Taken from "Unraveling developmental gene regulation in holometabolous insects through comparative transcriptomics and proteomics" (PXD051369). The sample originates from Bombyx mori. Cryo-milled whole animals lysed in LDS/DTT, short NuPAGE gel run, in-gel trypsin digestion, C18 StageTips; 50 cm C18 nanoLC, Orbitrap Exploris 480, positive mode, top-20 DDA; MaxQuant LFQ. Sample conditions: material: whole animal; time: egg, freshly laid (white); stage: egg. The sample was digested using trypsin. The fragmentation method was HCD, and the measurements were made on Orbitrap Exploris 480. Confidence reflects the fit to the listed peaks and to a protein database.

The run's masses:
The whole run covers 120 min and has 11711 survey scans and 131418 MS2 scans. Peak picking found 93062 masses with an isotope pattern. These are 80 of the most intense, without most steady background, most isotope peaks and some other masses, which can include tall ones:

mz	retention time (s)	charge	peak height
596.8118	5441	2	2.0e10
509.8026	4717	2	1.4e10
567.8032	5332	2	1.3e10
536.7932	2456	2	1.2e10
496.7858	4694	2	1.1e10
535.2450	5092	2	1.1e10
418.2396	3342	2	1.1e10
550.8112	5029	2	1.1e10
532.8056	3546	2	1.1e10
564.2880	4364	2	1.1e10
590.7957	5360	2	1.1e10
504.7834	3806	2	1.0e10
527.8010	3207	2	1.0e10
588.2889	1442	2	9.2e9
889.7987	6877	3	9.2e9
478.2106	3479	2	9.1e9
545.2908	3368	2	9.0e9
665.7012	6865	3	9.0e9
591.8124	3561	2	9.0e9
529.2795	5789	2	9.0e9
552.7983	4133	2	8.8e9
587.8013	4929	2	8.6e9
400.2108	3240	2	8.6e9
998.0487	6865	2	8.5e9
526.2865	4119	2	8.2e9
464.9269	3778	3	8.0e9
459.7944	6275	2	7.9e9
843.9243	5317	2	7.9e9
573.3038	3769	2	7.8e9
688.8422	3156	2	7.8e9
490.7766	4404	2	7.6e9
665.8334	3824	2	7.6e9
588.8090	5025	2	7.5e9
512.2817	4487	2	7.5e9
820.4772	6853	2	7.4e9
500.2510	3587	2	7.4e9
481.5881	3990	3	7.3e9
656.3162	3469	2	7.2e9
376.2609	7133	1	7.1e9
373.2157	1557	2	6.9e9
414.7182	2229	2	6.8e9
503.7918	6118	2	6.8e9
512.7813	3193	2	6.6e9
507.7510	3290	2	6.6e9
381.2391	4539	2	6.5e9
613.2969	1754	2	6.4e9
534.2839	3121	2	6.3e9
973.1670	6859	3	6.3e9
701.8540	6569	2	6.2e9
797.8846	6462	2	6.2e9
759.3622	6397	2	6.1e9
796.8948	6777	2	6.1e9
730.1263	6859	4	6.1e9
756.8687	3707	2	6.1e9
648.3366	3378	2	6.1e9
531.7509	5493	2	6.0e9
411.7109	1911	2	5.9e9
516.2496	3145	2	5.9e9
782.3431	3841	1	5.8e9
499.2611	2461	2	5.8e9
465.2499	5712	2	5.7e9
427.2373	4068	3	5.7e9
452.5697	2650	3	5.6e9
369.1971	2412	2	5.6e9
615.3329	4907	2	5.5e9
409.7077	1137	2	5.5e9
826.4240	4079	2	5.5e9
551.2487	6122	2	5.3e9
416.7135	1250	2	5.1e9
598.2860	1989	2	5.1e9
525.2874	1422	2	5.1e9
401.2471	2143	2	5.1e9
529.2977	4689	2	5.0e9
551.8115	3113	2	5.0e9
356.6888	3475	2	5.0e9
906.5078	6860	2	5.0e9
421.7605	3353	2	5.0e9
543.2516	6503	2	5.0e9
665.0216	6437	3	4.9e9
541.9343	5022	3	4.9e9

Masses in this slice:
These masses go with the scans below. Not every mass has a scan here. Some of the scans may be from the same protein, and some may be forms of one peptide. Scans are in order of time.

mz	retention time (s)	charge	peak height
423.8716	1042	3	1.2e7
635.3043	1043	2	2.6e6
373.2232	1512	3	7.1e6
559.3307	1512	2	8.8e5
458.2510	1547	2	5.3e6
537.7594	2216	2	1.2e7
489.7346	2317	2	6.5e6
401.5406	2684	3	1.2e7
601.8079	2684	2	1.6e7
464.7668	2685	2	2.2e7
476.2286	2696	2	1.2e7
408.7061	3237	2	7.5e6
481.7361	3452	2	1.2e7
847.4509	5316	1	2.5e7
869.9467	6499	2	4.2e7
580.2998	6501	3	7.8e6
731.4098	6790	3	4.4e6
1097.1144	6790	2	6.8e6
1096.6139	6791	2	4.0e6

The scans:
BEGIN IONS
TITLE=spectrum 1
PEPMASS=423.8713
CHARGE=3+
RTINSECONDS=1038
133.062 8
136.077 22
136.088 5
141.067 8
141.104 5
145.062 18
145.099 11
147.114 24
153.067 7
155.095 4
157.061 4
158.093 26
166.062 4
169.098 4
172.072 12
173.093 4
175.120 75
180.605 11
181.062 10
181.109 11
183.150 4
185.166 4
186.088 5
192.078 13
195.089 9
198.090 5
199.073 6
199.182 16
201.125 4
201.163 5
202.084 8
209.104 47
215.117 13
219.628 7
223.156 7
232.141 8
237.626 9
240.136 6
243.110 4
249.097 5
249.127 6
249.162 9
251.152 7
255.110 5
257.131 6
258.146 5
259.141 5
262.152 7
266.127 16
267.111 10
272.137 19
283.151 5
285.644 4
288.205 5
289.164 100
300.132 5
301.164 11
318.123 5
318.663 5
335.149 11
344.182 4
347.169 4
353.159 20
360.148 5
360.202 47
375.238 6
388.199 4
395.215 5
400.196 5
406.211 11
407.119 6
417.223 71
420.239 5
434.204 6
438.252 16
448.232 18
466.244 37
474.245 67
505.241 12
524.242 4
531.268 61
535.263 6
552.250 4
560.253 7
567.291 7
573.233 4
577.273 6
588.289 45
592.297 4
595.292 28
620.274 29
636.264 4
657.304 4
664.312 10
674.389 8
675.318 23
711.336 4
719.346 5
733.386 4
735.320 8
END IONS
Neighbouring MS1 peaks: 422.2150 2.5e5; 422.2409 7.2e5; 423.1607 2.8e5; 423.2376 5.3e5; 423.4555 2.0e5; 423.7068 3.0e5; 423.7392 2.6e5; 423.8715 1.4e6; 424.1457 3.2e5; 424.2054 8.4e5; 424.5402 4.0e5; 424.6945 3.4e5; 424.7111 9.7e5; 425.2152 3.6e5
Labelled peaks: 175.120: y1 | 232.141: y2 | 289.164: y3 | 360.202: y4 | 180.605: y4^2+ | 417.223: y5 | 474.245: y6 | 237.626: y6^2+ | 531.268: y7 | 588.289: y8 | 675.318: y9 | 209.104: b2 | 266.127: b3 | 353.159: b4 | 466.244: b5 | 595.292: b6 | 158.093: y1-17 | 215.117: y2-17 | 272.137: y3-17 | 400.196: y5-17 | 335.149: b4-18 | 448.232: b5-18 | 577.273: b6-18 | 664.312: b7-18 | 181.109: a2 | 438.252: a5 | 567.291: a6 | 145.062: int. GS | 172.072: int. GGG | 186.088: int. GGA | 195.089: int. HG | 201.125: int. SL | 202.084: int. SGG | 240.136: int. GSL-18 | 243.110: int. GGGA | 258.146: int. GSL
Peptide matches:
1. AHGSLESGGGGAGGR: firm
From: BRO1 domain-containing protein (A0A8R1WH06)

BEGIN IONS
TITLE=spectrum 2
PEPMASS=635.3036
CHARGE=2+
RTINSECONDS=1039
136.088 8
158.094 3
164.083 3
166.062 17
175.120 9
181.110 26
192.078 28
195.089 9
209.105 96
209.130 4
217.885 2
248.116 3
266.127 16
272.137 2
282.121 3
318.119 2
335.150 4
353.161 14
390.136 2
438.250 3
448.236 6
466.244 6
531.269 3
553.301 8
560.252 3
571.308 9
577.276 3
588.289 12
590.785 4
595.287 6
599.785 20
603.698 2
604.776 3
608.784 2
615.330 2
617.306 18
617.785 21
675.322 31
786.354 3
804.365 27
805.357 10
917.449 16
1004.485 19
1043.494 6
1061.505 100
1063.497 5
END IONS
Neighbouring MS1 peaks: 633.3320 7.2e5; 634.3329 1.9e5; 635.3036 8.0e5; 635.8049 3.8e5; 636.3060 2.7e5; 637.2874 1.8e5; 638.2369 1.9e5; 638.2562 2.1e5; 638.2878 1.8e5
Same neutral mass as scan 1, at another charge and at about the same time. Shared peaks include scan 1's b3, b4, b5, b6, y1, y7, y8 and y9.
Labelled peaks: 175.120: y1 | 531.269: y7 | 588.289: y8 | 675.322: y9 | 804.365: y10 | 917.449: y11 | 1004.485: y12 | 1061.505: y13 | 599.785: y14^2+ | 209.105: b2 | 266.127: b3 | 353.161: b4 | 466.244: b5 | 595.287: b6 | 158.094: y1-17 | 272.137: y3-17 | 786.354: y10-18 | 1043.494: y13-18 | 590.785: y14-18^2+ | 248.116: b3-18 | 335.150: b4-18 | 448.236: b5-18 | 577.276: b6-18 | 181.110: a2 | 438.250: a5 | 195.089: int. HG | 282.121: int. HGS
Peptide matches:
1. AHGSLESGGGGAGGR: firm
From: BRO1 domain-containing protein (A0A8R1WH06)

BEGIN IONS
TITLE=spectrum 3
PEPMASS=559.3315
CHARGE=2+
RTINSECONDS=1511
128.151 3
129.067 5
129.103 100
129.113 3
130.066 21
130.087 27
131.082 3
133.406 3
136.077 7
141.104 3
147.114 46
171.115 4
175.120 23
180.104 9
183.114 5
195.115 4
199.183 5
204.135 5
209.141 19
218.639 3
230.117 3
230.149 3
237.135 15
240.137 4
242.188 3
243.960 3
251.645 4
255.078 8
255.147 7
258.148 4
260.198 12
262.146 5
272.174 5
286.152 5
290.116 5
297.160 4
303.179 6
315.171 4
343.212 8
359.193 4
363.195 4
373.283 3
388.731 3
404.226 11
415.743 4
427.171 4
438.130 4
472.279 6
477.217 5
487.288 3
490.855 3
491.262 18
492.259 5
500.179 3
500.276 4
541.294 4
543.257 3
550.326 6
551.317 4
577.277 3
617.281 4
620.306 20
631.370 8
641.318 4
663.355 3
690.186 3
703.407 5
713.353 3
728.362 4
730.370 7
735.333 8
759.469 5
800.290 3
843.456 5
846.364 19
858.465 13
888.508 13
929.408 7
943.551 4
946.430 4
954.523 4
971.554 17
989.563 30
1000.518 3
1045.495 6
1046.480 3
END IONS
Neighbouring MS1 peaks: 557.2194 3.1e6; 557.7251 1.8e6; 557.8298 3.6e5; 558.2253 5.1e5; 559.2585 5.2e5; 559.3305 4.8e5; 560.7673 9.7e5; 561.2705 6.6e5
Labelled peaks: 147.114: y1 | 260.198: y2 | 373.283: y3 | 631.370: y5 | 759.469: y6 | 888.508: y7 | 989.563: y8 | 230.149: b2 | 359.193: b3 | 487.288: b4 | 858.465: b7 | 971.554: b8 | 129.103: y1-18 | 130.087: y1-17 | 242.188: y2-18 | 728.362: b6-17 | 954.523: b8-17 | 943.551: a8 | 550.326: prec-18^2+ | 500.276: int. KEEL
Peptide matches:
1. KTEKEELLK: firm
From: BRO1 domain-containing protein (A0A8R1WH06)

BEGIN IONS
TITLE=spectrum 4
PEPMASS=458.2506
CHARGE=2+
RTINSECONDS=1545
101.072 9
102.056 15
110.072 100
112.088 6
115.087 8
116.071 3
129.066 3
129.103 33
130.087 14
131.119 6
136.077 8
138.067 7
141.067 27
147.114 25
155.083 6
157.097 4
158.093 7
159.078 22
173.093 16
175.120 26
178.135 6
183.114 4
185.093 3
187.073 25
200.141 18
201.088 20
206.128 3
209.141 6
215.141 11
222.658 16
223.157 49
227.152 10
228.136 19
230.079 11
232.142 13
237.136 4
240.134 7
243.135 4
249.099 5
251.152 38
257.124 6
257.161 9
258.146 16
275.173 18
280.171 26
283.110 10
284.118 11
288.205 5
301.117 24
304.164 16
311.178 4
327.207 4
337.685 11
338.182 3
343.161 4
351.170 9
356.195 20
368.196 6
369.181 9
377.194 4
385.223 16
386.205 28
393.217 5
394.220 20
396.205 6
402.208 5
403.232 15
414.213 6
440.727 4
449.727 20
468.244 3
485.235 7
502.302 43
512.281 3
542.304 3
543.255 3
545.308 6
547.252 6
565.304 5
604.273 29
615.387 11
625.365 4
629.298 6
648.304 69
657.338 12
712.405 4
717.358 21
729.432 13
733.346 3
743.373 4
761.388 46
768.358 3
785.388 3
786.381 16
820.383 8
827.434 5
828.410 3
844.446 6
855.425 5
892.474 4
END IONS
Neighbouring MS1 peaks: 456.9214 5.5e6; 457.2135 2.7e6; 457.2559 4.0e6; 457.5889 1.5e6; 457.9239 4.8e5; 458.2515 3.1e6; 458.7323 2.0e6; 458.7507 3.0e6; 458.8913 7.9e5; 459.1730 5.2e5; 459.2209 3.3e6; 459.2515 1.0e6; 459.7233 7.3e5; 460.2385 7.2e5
Labelled peaks: 147.114: y1 | 275.173: y2 | 403.232: y3 | 502.302: y4 | 615.387: y5 | 729.432: y6 | 187.073: b2 | 301.117: b3 | 129.103: y1-18 | 130.087: y1-17 | 257.161: y2-18 | 258.146: y2-17 | 385.223: y3-18 | 386.205: y3-17 | 712.405: y6-17 | 827.434: y7-17 | 159.078: a2 | 327.207: int. NIV | 343.161: int. DNI | 356.195: int. VQQ | 101.072: imm(Q)
Peptide matches:
1. ADNIVQQK: firm
From: BRO1 domain-containing protein (A0A8R1WH06)

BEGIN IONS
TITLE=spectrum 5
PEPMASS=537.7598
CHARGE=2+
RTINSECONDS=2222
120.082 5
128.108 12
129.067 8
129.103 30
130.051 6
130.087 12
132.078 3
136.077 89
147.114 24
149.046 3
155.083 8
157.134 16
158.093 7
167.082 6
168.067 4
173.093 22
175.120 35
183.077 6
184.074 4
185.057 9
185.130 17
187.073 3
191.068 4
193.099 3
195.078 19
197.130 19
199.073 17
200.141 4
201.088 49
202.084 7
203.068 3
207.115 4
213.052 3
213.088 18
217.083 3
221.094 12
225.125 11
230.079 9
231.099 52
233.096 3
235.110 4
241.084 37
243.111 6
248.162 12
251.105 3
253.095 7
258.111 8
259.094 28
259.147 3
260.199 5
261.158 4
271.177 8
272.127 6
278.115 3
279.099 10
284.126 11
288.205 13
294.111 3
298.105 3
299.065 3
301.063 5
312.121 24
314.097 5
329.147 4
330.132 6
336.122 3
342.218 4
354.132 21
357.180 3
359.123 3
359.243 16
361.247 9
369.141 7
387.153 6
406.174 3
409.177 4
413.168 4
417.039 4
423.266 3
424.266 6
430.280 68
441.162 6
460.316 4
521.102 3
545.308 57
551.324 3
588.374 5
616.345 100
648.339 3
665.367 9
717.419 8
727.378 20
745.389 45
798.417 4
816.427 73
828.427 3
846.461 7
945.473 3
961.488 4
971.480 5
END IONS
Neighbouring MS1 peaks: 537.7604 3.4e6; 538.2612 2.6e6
Labelled peaks: 175.120: y1 | 288.205: y2 | 359.243: y3 | 430.280: y4 | 545.308: y5 | 616.345: y6 | 745.389: y7 | 816.427: y8 | 945.473: y9 | 259.094: b2 | 330.132: b3 | 158.093: y1-17 | 271.177: y2-17 | 342.218: y3-17 | 727.378: y7-18 | 798.417: y8-18 | 241.084: b2-18 | 312.121: b3-18 | 441.162: b4-18 | 231.099: a2 | 157.134: int. AL-28 | 173.093: int. EA-28 | 183.077: int. EA-18 | 185.130: int. AL | 187.073: int. AD | 201.088: int. EA | 258.111: int. ADA | 272.127: int. AEA | 329.147: int. ADAA | 387.153: int. AEAD
Peptide matches:
1. EEAEADAALR: firm
From: BRO1 domain-containing protein (A0A8R1WH06)

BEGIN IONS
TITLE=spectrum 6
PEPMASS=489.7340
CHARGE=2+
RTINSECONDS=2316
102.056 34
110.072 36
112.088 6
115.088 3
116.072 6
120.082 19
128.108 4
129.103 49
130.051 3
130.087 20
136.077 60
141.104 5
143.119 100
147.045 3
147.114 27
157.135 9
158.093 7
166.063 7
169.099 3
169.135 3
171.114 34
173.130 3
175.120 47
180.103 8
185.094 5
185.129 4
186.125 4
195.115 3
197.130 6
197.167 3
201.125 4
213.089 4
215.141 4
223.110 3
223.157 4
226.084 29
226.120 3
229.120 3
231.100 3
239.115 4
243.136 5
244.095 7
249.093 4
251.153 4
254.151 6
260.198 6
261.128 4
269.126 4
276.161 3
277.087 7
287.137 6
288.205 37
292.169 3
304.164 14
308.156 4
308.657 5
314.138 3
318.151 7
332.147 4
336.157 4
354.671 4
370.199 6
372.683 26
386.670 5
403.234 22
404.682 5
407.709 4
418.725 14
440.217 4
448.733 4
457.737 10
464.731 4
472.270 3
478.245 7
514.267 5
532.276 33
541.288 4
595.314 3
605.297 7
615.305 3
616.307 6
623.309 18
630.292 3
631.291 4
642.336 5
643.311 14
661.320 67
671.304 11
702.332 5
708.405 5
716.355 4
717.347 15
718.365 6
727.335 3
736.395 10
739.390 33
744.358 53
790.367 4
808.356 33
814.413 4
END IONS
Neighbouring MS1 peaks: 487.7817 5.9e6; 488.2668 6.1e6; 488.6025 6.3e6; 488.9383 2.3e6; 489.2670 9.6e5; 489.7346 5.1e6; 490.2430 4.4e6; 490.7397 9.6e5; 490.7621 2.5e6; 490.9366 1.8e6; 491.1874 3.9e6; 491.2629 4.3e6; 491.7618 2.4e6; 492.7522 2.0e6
Labelled peaks: 175.120: y1 | 304.164: y2 | 403.234: y3 | 532.276: y4 | 661.320: y5 | 808.356: y6 | 404.682: y6^2+ | 171.114: b2 | 318.151: b3 | 158.093: y1-17 | 287.137: y2-17 | 514.267: y4-18 | 643.311: y5-18 | 744.358: y6-64 | 372.683: y6-64^2+ | 254.151: b3-64 | 143.119: a2 | 457.737: prec-64^2+ | 102.056: imm(E) | 112.088: imm(R-17)
Peptide matches:
1. GLM(+15.99)EEVER: firm
From: BRO1 domain-containing protein (A0A8R1WH06)

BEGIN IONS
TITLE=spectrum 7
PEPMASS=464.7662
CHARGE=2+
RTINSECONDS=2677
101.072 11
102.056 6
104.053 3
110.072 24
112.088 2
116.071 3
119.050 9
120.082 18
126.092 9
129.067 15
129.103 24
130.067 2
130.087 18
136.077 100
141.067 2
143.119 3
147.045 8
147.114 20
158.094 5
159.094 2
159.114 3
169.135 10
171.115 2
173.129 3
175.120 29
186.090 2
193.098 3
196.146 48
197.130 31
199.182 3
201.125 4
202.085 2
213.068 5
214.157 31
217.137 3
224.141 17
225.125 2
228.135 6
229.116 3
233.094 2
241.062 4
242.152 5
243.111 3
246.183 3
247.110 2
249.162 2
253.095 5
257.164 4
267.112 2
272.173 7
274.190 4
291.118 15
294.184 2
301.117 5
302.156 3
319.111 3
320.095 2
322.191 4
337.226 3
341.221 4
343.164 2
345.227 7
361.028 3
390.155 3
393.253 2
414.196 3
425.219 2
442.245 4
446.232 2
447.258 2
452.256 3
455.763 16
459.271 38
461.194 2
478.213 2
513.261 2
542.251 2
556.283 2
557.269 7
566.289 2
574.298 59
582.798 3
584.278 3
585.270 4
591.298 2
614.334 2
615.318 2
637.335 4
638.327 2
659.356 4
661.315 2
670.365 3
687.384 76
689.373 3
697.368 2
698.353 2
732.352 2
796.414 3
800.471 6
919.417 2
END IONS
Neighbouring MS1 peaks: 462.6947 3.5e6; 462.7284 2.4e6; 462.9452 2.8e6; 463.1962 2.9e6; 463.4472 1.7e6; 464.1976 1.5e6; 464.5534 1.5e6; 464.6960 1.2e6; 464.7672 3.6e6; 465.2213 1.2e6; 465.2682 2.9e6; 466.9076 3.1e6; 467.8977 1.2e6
Labelled peaks: 175.120: y1 | 274.190: y2 | 345.227: y3 | 459.271: y4 | 574.298: y5 | 687.384: y6 | 800.471: y7 | 242.152: b2 | 158.094: y1-17 | 257.164: y2-17 | 442.245: y4-17 | 556.283: y5-18 | 557.269: y5-17 | 224.141: b2-18 | 225.125: b2-17 | 337.226: b3-18 | 452.256: b4-18 | 637.335: b6-18 | 101.072: a1 | 214.157: a2 | 455.763: prec-18^2+ | 301.117: int. DNA | 343.164: int. IDN | 112.088: imm(R-17)
Peptide matches:
1. QIIDNAVR: firm
From: BRO1 domain-containing protein (A0A8R1WH06)

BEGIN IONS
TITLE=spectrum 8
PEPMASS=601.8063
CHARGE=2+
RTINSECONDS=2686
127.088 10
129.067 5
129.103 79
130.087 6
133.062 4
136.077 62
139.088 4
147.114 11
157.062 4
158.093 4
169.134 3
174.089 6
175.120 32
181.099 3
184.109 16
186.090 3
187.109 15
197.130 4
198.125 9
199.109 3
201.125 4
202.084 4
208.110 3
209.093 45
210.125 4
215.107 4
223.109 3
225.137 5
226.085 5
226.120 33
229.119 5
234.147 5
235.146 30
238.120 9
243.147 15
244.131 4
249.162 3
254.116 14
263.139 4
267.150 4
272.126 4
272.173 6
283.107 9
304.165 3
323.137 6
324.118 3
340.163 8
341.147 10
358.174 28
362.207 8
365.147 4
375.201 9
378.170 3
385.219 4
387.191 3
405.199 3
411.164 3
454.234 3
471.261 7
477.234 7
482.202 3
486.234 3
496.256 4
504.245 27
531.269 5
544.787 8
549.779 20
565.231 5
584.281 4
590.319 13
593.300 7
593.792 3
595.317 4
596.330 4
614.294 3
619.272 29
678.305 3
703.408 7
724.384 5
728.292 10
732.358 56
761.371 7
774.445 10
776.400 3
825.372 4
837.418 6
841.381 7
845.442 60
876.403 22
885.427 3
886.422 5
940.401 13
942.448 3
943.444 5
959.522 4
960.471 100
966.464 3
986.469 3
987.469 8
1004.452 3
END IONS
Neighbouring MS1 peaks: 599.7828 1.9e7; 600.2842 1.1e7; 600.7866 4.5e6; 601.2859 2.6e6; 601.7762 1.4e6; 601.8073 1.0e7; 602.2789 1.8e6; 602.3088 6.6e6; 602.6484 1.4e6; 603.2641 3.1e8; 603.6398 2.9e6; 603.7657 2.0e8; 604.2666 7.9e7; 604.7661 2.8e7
Labelled peaks: 175.120: y1 | 304.165: y2 | 375.201: y3 | 504.245: y4 | 619.272: y5 | 732.358: y6 | 845.442: y7 | 960.471: y8 | 544.787: y9^2+ | 243.147: b2 | 358.174: b3 | 471.261: b4 | 158.093: y1-17 | 486.234: y4-18 | 943.444: y8-17 | 225.137: b2-18 | 226.120: b2-17 | 340.163: b3-18 | 341.147: b3-17 | 454.234: b4-17 | 593.300: prec-17^2+ | 201.125: int. DI-28 | 229.119: int. DI | 244.131: int. KD
Peptide matches:
1. NKDILDEAER: firm
From: BRO1 domain-containing protein (A0A8R1WH06)

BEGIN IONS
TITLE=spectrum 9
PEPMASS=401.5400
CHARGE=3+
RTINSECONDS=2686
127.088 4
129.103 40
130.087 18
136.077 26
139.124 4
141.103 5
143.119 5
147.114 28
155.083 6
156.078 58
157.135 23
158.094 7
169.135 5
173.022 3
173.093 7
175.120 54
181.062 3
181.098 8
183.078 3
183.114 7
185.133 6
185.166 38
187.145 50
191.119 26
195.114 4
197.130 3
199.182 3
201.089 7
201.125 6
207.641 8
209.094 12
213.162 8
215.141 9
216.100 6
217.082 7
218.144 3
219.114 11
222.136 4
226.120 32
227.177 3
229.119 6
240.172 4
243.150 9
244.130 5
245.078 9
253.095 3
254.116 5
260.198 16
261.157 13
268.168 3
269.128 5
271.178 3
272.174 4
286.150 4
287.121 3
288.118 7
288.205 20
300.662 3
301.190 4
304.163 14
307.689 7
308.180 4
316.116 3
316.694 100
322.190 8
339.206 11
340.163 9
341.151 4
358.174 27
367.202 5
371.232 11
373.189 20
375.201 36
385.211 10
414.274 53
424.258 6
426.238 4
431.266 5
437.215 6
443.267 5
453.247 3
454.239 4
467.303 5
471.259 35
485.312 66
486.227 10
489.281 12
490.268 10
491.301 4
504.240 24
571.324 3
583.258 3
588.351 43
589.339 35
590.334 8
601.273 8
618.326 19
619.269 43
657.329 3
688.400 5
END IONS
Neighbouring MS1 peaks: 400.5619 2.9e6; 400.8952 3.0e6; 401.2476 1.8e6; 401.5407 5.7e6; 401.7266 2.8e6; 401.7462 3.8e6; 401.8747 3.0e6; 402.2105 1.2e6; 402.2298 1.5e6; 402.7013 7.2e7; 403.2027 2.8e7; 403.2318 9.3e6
The same neutral mass as scan 8, in a different charge state and at about the same time. The peaks in common include that scan's b2, b3, b4, y1, y2, y3, y4 and y5.
Labelled peaks: 175.120: y1 | 304.163: y2 | 375.201: y3 | 504.240: y4 | 619.269: y5 | 243.150: b2 | 358.174: b3 | 471.259: b4 | 158.094: y1-17 | 286.150: y2-18 | 226.120: b2-17 | 340.163: b3-18 | 341.151: b3-17 | 453.247: b4-18 | 443.267: a4 | 316.116: int. DEA
Peptide matches:
1. NKDILDEAER: firm
From: BRO1 domain-containing protein (A0A8R1WH06)

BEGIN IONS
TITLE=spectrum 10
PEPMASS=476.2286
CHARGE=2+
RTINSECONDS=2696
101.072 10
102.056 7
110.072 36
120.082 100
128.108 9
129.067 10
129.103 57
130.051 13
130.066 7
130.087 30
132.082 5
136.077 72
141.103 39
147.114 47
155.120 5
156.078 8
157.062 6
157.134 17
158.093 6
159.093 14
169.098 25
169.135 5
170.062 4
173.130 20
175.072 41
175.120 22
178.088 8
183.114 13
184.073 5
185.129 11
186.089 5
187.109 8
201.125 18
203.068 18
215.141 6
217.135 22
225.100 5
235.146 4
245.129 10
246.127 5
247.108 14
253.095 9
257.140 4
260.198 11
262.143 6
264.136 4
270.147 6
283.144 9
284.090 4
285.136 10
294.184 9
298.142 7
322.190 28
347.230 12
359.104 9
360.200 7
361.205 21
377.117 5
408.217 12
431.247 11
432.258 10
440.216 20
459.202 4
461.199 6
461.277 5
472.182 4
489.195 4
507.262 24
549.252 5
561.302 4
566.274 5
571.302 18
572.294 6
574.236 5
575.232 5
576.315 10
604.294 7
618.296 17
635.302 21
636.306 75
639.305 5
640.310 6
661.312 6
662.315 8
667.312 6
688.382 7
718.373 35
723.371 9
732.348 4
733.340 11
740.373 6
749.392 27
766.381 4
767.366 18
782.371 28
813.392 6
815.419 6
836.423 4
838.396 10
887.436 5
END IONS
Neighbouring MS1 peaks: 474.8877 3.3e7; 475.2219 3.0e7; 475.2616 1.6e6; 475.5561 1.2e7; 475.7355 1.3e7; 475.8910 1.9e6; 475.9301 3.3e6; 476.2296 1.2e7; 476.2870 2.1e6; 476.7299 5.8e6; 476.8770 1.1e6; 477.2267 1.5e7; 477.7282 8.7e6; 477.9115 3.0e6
Labelled peaks: 147.114: y1 | 260.198: y2 | 347.230: y3 | 507.262: y4 | 636.306: y5 | 749.392: y6 | 836.423: y7 | 203.068: b2 | 129.103: y1-18 | 130.087: y1-17 | 245.129: y4-18^2+ | 618.296: y5-18 | 298.142: b3-18 | 175.072: a2 | 359.104: int. EC(+57.02)S-18 | 377.117: int. EC(+57.02)S | 102.056: imm(E)
Peptide matches:
1. DSIEC(+57.02)SLK: firm
From: BRO1 domain-containing protein (A0A8R1WH06)

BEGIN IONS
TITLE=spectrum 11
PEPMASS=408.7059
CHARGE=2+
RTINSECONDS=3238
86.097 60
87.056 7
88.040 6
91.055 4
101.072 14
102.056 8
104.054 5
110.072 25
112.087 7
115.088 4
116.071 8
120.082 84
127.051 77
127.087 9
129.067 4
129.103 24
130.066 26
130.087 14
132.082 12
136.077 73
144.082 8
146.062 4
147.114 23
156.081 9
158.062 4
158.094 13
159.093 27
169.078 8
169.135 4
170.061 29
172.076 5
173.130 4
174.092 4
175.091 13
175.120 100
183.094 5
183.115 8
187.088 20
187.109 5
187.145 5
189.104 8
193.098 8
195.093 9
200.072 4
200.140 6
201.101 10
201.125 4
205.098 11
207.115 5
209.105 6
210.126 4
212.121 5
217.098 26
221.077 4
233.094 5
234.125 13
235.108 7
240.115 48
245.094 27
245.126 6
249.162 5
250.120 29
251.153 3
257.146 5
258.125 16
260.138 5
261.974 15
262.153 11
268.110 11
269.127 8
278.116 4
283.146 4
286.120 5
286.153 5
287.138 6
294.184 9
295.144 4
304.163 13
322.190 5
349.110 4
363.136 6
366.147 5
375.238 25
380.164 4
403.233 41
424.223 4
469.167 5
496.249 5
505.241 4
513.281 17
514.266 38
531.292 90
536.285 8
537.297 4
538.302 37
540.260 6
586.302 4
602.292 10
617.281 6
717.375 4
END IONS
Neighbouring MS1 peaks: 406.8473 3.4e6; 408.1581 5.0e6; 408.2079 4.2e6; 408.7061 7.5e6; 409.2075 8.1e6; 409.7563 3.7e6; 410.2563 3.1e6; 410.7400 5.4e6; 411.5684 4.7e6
Labelled peaks: no assignments
Peptide matches: unidentified

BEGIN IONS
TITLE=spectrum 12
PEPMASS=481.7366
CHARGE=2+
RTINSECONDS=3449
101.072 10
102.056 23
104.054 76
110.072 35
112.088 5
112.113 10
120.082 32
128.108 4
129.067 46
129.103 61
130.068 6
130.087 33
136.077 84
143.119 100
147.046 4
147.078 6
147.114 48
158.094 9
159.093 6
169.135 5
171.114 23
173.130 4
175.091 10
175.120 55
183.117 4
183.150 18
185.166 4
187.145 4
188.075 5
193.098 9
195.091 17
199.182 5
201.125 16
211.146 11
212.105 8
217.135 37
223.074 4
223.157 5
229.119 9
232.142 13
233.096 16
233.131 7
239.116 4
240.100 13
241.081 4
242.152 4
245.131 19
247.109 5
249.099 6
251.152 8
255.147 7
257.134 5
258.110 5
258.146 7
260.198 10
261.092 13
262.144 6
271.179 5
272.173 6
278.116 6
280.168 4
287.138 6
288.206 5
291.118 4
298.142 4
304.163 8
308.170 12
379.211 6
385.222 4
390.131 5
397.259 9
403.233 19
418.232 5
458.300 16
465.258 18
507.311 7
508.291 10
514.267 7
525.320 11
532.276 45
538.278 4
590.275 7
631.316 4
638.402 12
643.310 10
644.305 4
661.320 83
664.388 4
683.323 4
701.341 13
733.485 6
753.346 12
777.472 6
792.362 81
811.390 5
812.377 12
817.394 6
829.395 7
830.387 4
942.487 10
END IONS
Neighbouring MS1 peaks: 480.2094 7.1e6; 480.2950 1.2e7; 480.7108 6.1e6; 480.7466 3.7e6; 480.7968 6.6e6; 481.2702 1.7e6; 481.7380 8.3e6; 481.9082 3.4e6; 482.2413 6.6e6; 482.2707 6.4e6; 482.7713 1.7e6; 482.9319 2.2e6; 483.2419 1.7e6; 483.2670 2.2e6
Relative to scan 6, the neutral mass is about 15.99 Da lighter. The peaks in common include that scan's b2, y1, y2, y3, y4 and y5. Moved by the same mass: that scan's y6 to 792.362.
Labelled peaks: 175.120: y1 | 304.163: y2 | 403.233: y3 | 532.276: y4 | 661.320: y5 | 792.362: y6 | 171.114: b2 | 158.094: y1-17 | 287.138: y2-17 | 385.222: y3-18 | 514.267: y4-18 | 643.310: y5-18 | 143.119: a2 | 102.056: imm(E) | 104.054: imm(M) | 112.088: imm(R-17)
Peptide matches:
1. GLMEEVER: firm
From: BRO1 domain-containing protein (A0A8R1WH06)

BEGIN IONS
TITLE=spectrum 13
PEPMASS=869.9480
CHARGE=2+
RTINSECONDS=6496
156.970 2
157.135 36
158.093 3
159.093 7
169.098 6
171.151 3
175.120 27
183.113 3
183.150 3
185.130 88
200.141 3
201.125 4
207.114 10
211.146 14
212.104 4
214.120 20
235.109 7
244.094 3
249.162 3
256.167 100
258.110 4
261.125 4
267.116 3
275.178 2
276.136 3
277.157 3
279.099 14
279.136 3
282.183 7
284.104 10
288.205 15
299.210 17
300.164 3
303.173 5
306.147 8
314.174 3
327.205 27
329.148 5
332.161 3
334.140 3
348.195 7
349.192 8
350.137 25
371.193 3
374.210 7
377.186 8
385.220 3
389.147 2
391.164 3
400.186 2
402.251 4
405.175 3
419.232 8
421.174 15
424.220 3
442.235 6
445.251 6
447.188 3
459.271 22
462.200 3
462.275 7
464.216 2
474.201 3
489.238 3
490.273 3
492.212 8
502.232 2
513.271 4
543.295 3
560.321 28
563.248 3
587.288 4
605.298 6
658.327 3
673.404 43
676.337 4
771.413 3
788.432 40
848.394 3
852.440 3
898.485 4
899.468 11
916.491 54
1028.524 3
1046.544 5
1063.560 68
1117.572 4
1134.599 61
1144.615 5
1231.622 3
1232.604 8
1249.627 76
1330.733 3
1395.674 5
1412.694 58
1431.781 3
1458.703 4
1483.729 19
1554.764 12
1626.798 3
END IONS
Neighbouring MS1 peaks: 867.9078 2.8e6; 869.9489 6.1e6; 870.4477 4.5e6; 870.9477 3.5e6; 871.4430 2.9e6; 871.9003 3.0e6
Labelled peaks: 175.120: y1 | 288.205: y2 | 402.251: y3 | 459.271: y4 | 560.321: y5 | 673.404: y6 | 788.432: y7 | 916.491: y8 | 1063.560: y9 | 1134.599: y10 | 1249.627: y11 | 1412.694: y12 | 1483.729: y13 | 1554.764: y14 | 185.130: b2 | 256.167: b3 | 327.205: b4 | 490.273: b5 | 605.298: b6 | 676.337: b7 | 158.093: y1-17 | 385.220: y3-17 | 543.295: y5-17 | 898.485: y8-18 | 899.468: y8-17 | 1046.544: y9-17 | 1117.572: y10-17 | 1231.622: y11-18 | 1232.604: y11-17 | 1395.674: y12-17 | 587.288: b6-18 | 658.327: b7-18 | 157.135: a2 | 299.210: a4 | 462.275: a5 | 207.114: int. AY-28 | 214.120: int. AAA | 235.109: int. AY | 244.094: int. QD | 276.136: int. FQ | 279.099: int. YD | 306.147: int. AAY | 334.140: int. DAF | 350.137: int. AYD | 377.186: int. AAAY | 391.164: int. FQD | 421.174: int. AAYD | 462.200: int. DAFQ
Peptide matches:
1. LAAAYDAFQDLTGNLR: firm
From: BRO1 domain-containing protein (A0A8R1WH06)

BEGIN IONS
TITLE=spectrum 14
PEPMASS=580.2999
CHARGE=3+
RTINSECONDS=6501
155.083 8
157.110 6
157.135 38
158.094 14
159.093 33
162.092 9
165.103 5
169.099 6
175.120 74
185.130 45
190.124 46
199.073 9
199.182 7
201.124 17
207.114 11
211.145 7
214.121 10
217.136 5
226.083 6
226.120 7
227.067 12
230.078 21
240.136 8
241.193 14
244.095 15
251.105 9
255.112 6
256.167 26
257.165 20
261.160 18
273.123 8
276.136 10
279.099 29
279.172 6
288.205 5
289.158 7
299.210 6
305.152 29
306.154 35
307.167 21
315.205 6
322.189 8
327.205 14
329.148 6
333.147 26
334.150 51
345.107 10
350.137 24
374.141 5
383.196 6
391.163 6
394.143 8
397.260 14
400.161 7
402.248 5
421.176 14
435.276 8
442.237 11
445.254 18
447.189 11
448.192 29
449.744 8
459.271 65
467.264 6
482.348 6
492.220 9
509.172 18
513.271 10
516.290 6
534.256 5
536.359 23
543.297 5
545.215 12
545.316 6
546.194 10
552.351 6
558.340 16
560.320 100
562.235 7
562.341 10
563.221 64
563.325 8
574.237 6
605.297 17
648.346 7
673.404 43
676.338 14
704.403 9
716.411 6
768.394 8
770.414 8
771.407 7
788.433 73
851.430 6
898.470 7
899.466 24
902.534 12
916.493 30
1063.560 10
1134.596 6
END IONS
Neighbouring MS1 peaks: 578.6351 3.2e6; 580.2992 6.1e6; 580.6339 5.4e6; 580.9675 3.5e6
The same neutral mass as scan 13, in a different charge state and at about the same time. The peaks in common include that scan's y3, y4, y5, y6, y7, y8, y9 and y10.
Labelled peaks: 175.120: y1 | 288.205: y2 | 402.248: y3 | 459.271: y4 | 560.320: y5 | 673.404: y6 | 788.433: y7 | 916.493: y8 | 1063.560: y9 | 1134.596: y10 | 185.130: b2 | 256.167: b3 | 327.205: b4 | 605.297: b6 | 676.338: b7 | 157.110: y1-18 | 158.094: y1-17 | 543.297: y5-17 | 770.414: y7-18 | 771.407: y7-17 | 899.466: y8-17 | 449.744: y8-18^2+ | 157.135: a2 | 299.210: a4 | 214.121: int. AAA | 255.112: int. TGN-18 | 273.123: int. TGN | 350.137: int. AYD | 391.163: int. FQD | 421.176: int. AAYD
Peptide matches:
1. LAAAYDAFQDLTGNLR: firm
From: BRO1 domain-containing protein (A0A8R1WH06)

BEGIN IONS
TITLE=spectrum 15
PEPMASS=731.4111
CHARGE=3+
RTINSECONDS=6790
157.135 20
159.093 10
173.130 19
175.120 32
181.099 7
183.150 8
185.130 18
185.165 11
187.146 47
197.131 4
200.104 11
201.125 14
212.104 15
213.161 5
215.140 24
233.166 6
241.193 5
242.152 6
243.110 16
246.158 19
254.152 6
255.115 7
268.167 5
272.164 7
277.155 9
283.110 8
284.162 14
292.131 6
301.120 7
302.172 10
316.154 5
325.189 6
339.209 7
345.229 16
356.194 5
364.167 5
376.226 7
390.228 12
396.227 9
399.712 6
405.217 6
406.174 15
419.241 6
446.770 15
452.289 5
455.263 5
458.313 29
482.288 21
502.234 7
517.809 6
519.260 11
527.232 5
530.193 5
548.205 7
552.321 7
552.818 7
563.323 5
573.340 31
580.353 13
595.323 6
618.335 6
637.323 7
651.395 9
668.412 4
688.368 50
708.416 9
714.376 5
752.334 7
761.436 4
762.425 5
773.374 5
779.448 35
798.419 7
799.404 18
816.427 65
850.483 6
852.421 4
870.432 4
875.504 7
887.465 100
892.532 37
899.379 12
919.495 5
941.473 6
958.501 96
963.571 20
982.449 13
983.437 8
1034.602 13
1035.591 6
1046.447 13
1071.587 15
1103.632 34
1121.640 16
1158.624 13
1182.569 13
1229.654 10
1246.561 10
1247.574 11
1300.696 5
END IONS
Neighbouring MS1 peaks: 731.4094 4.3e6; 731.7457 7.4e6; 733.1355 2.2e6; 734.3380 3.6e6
Labelled peaks: 175.120: y1 | 246.158: y2 | 345.229: y3 | 458.313: y4 | 573.340: y5 | 688.368: y6 | 816.427: y7 | 887.465: y8 | 958.501: y9 | 1071.587: y10 | 1158.624: y11 | 1229.654: y12 | 1300.696: y13 | 185.130: b2 | 242.152: b3 | 339.209: b4 | 452.289: b5 | 580.353: b6 | 779.448: b8 | 892.532: b9 | 963.571: b10 | 1034.602: b11 | 1121.640: b12 | 798.419: y7-18 | 799.404: y7-17 | 399.712: y7-18^2+ | 870.432: y8-17 | 941.473: y9-17 | 563.323: b6-17 | 761.436: b8-18 | 762.425: b8-17 | 875.504: b9-17 | 1103.632: b12-18 | 157.135: a2 | 173.130: int. SL-28 | 185.165: int. LV-28 | 200.104: int. QA | 201.125: int. SL | 213.161: int. LV | 254.152: int. ASL-18 | 268.167: int. LGP | 272.164: int. ASL | 396.227: int. GPLQ
Peptide matches:
1. ALGPLQAQLAASLAAQDDLVAR: firm
From: BRO1 domain-containing protein (A0A8R1WH06)
Likely interfering peptide: TLSLFM(+15.99)DMSPFR (2+), giving 215.140: b2 | 302.172: b3 | 419.241: y3 | 899.379: y7 | 1046.447: y8

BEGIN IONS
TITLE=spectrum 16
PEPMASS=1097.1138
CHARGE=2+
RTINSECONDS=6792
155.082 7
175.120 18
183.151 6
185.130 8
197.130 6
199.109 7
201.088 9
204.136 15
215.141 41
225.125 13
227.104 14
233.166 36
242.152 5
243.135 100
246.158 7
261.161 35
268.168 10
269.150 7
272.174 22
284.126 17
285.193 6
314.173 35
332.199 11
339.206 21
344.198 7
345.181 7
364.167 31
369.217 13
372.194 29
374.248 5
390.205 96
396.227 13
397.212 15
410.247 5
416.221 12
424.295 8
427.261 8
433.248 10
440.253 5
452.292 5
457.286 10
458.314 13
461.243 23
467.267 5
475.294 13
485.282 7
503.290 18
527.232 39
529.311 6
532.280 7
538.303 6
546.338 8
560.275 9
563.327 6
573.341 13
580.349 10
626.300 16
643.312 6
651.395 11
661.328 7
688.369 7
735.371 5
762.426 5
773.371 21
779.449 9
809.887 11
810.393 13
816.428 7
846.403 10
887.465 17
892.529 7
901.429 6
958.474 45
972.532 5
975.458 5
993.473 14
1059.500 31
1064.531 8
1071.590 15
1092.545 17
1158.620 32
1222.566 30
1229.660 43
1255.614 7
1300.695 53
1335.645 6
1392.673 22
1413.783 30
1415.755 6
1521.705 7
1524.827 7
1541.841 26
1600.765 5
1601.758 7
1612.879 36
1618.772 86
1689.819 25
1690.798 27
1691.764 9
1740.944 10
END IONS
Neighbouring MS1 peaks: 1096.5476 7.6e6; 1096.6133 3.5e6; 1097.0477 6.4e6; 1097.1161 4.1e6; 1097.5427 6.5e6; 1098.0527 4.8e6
Labelled peaks: 175.120: y1 | 246.158: y2 | 458.314: y4 | 573.341: y5 | 688.369: y6 | 816.428: y7 | 887.465: y8 | 1071.590: y10 | 1158.620: y11 | 1229.660: y12 | 1300.695: y13 | 1413.783: y14 | 1541.841: y15 | 1612.879: y16 | 1740.944: y17 | 185.130: b2 | 242.152: b3 | 339.206: b4 | 452.292: b5 | 580.349: b6 | 651.395: b7 | 779.449: b8 | 892.529: b9 | 1524.827: y15-17 | 563.327: b6-17 | 762.426: b8-17 | 424.295: a5 | 268.168: int. LGP | 396.227: int. GPLQ | 538.303: int. PLQAQ
Peptide matches:
1. ALGPLQAQLAASLAAQDDLVAR via the M+1 peak: firm
From: BRO1 domain-containing protein (A0A8R1WH06)

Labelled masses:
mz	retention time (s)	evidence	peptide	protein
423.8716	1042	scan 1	AHGSLESGGGGAGGR	BRO1 domain-containing protein (A0A8R1WH06)
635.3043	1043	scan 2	AHGSLESGGGGAGGR	BRO1 domain-containing protein (A0A8R1WH06)
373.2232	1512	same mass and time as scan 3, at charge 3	KTEKEELLK	BRO1 domain-containing protein (A0A8R1WH06)
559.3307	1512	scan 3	KTEKEELLK	BRO1 domain-containing protein (A0A8R1WH06)
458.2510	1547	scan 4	ADNIVQQK	BRO1 domain-containing protein (A0A8R1WH06)
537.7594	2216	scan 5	EEAEADAALR	BRO1 domain-containing protein (A0A8R1WH06)
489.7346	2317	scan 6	GLM(+15.99)EEVER	BRO1 domain-containing protein (A0A8R1WH06)
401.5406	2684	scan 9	NKDILDEAER	BRO1 domain-containing protein (A0A8R1WH06)
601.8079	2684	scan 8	NKDILDEAER	BRO1 domain-containing protein (A0A8R1WH06)
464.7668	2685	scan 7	QIIDNAVR	BRO1 domain-containing protein (A0A8R1WH06)
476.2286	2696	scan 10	DSIEC(+57.02)SLK	BRO1 domain-containing protein (A0A8R1WH06)
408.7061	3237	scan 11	unassigned	-
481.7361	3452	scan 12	GLMEEVER	BRO1 domain-containing protein (A0A8R1WH06)
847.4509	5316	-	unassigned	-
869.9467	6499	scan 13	LAAAYDAFQDLTGNLR	BRO1 domain-containing protein (A0A8R1WH06)
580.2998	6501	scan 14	LAAAYDAFQDLTGNLR	BRO1 domain-containing protein (A0A8R1WH06)
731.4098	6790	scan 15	ALGPLQAQLAASLAAQDDLVAR	BRO1 domain-containing protein (A0A8R1WH06)
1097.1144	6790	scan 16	ALGPLQAQLAASLAAQDDLVAR via the M+1 peak	BRO1 domain-containing protein (A0A8R1WH06)
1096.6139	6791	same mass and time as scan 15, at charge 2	ALGPLQAQLAASLAAQDDLVAR	BRO1 domain-containing protein (A0A8R1WH06)

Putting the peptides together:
- Scans 1, 2, 3, 4, 5, 6, 7, 8, 9, 10, 12, 13, 14, 15 and 16: 10 peptides of BRO1 domain-containing protein (A0A8R1WH06). These scans cover residues 445-454, 458-467, 495-510, 551-558, 564-571, 604-625, 629-643, 650-665 and 693-701 of its 825 residues.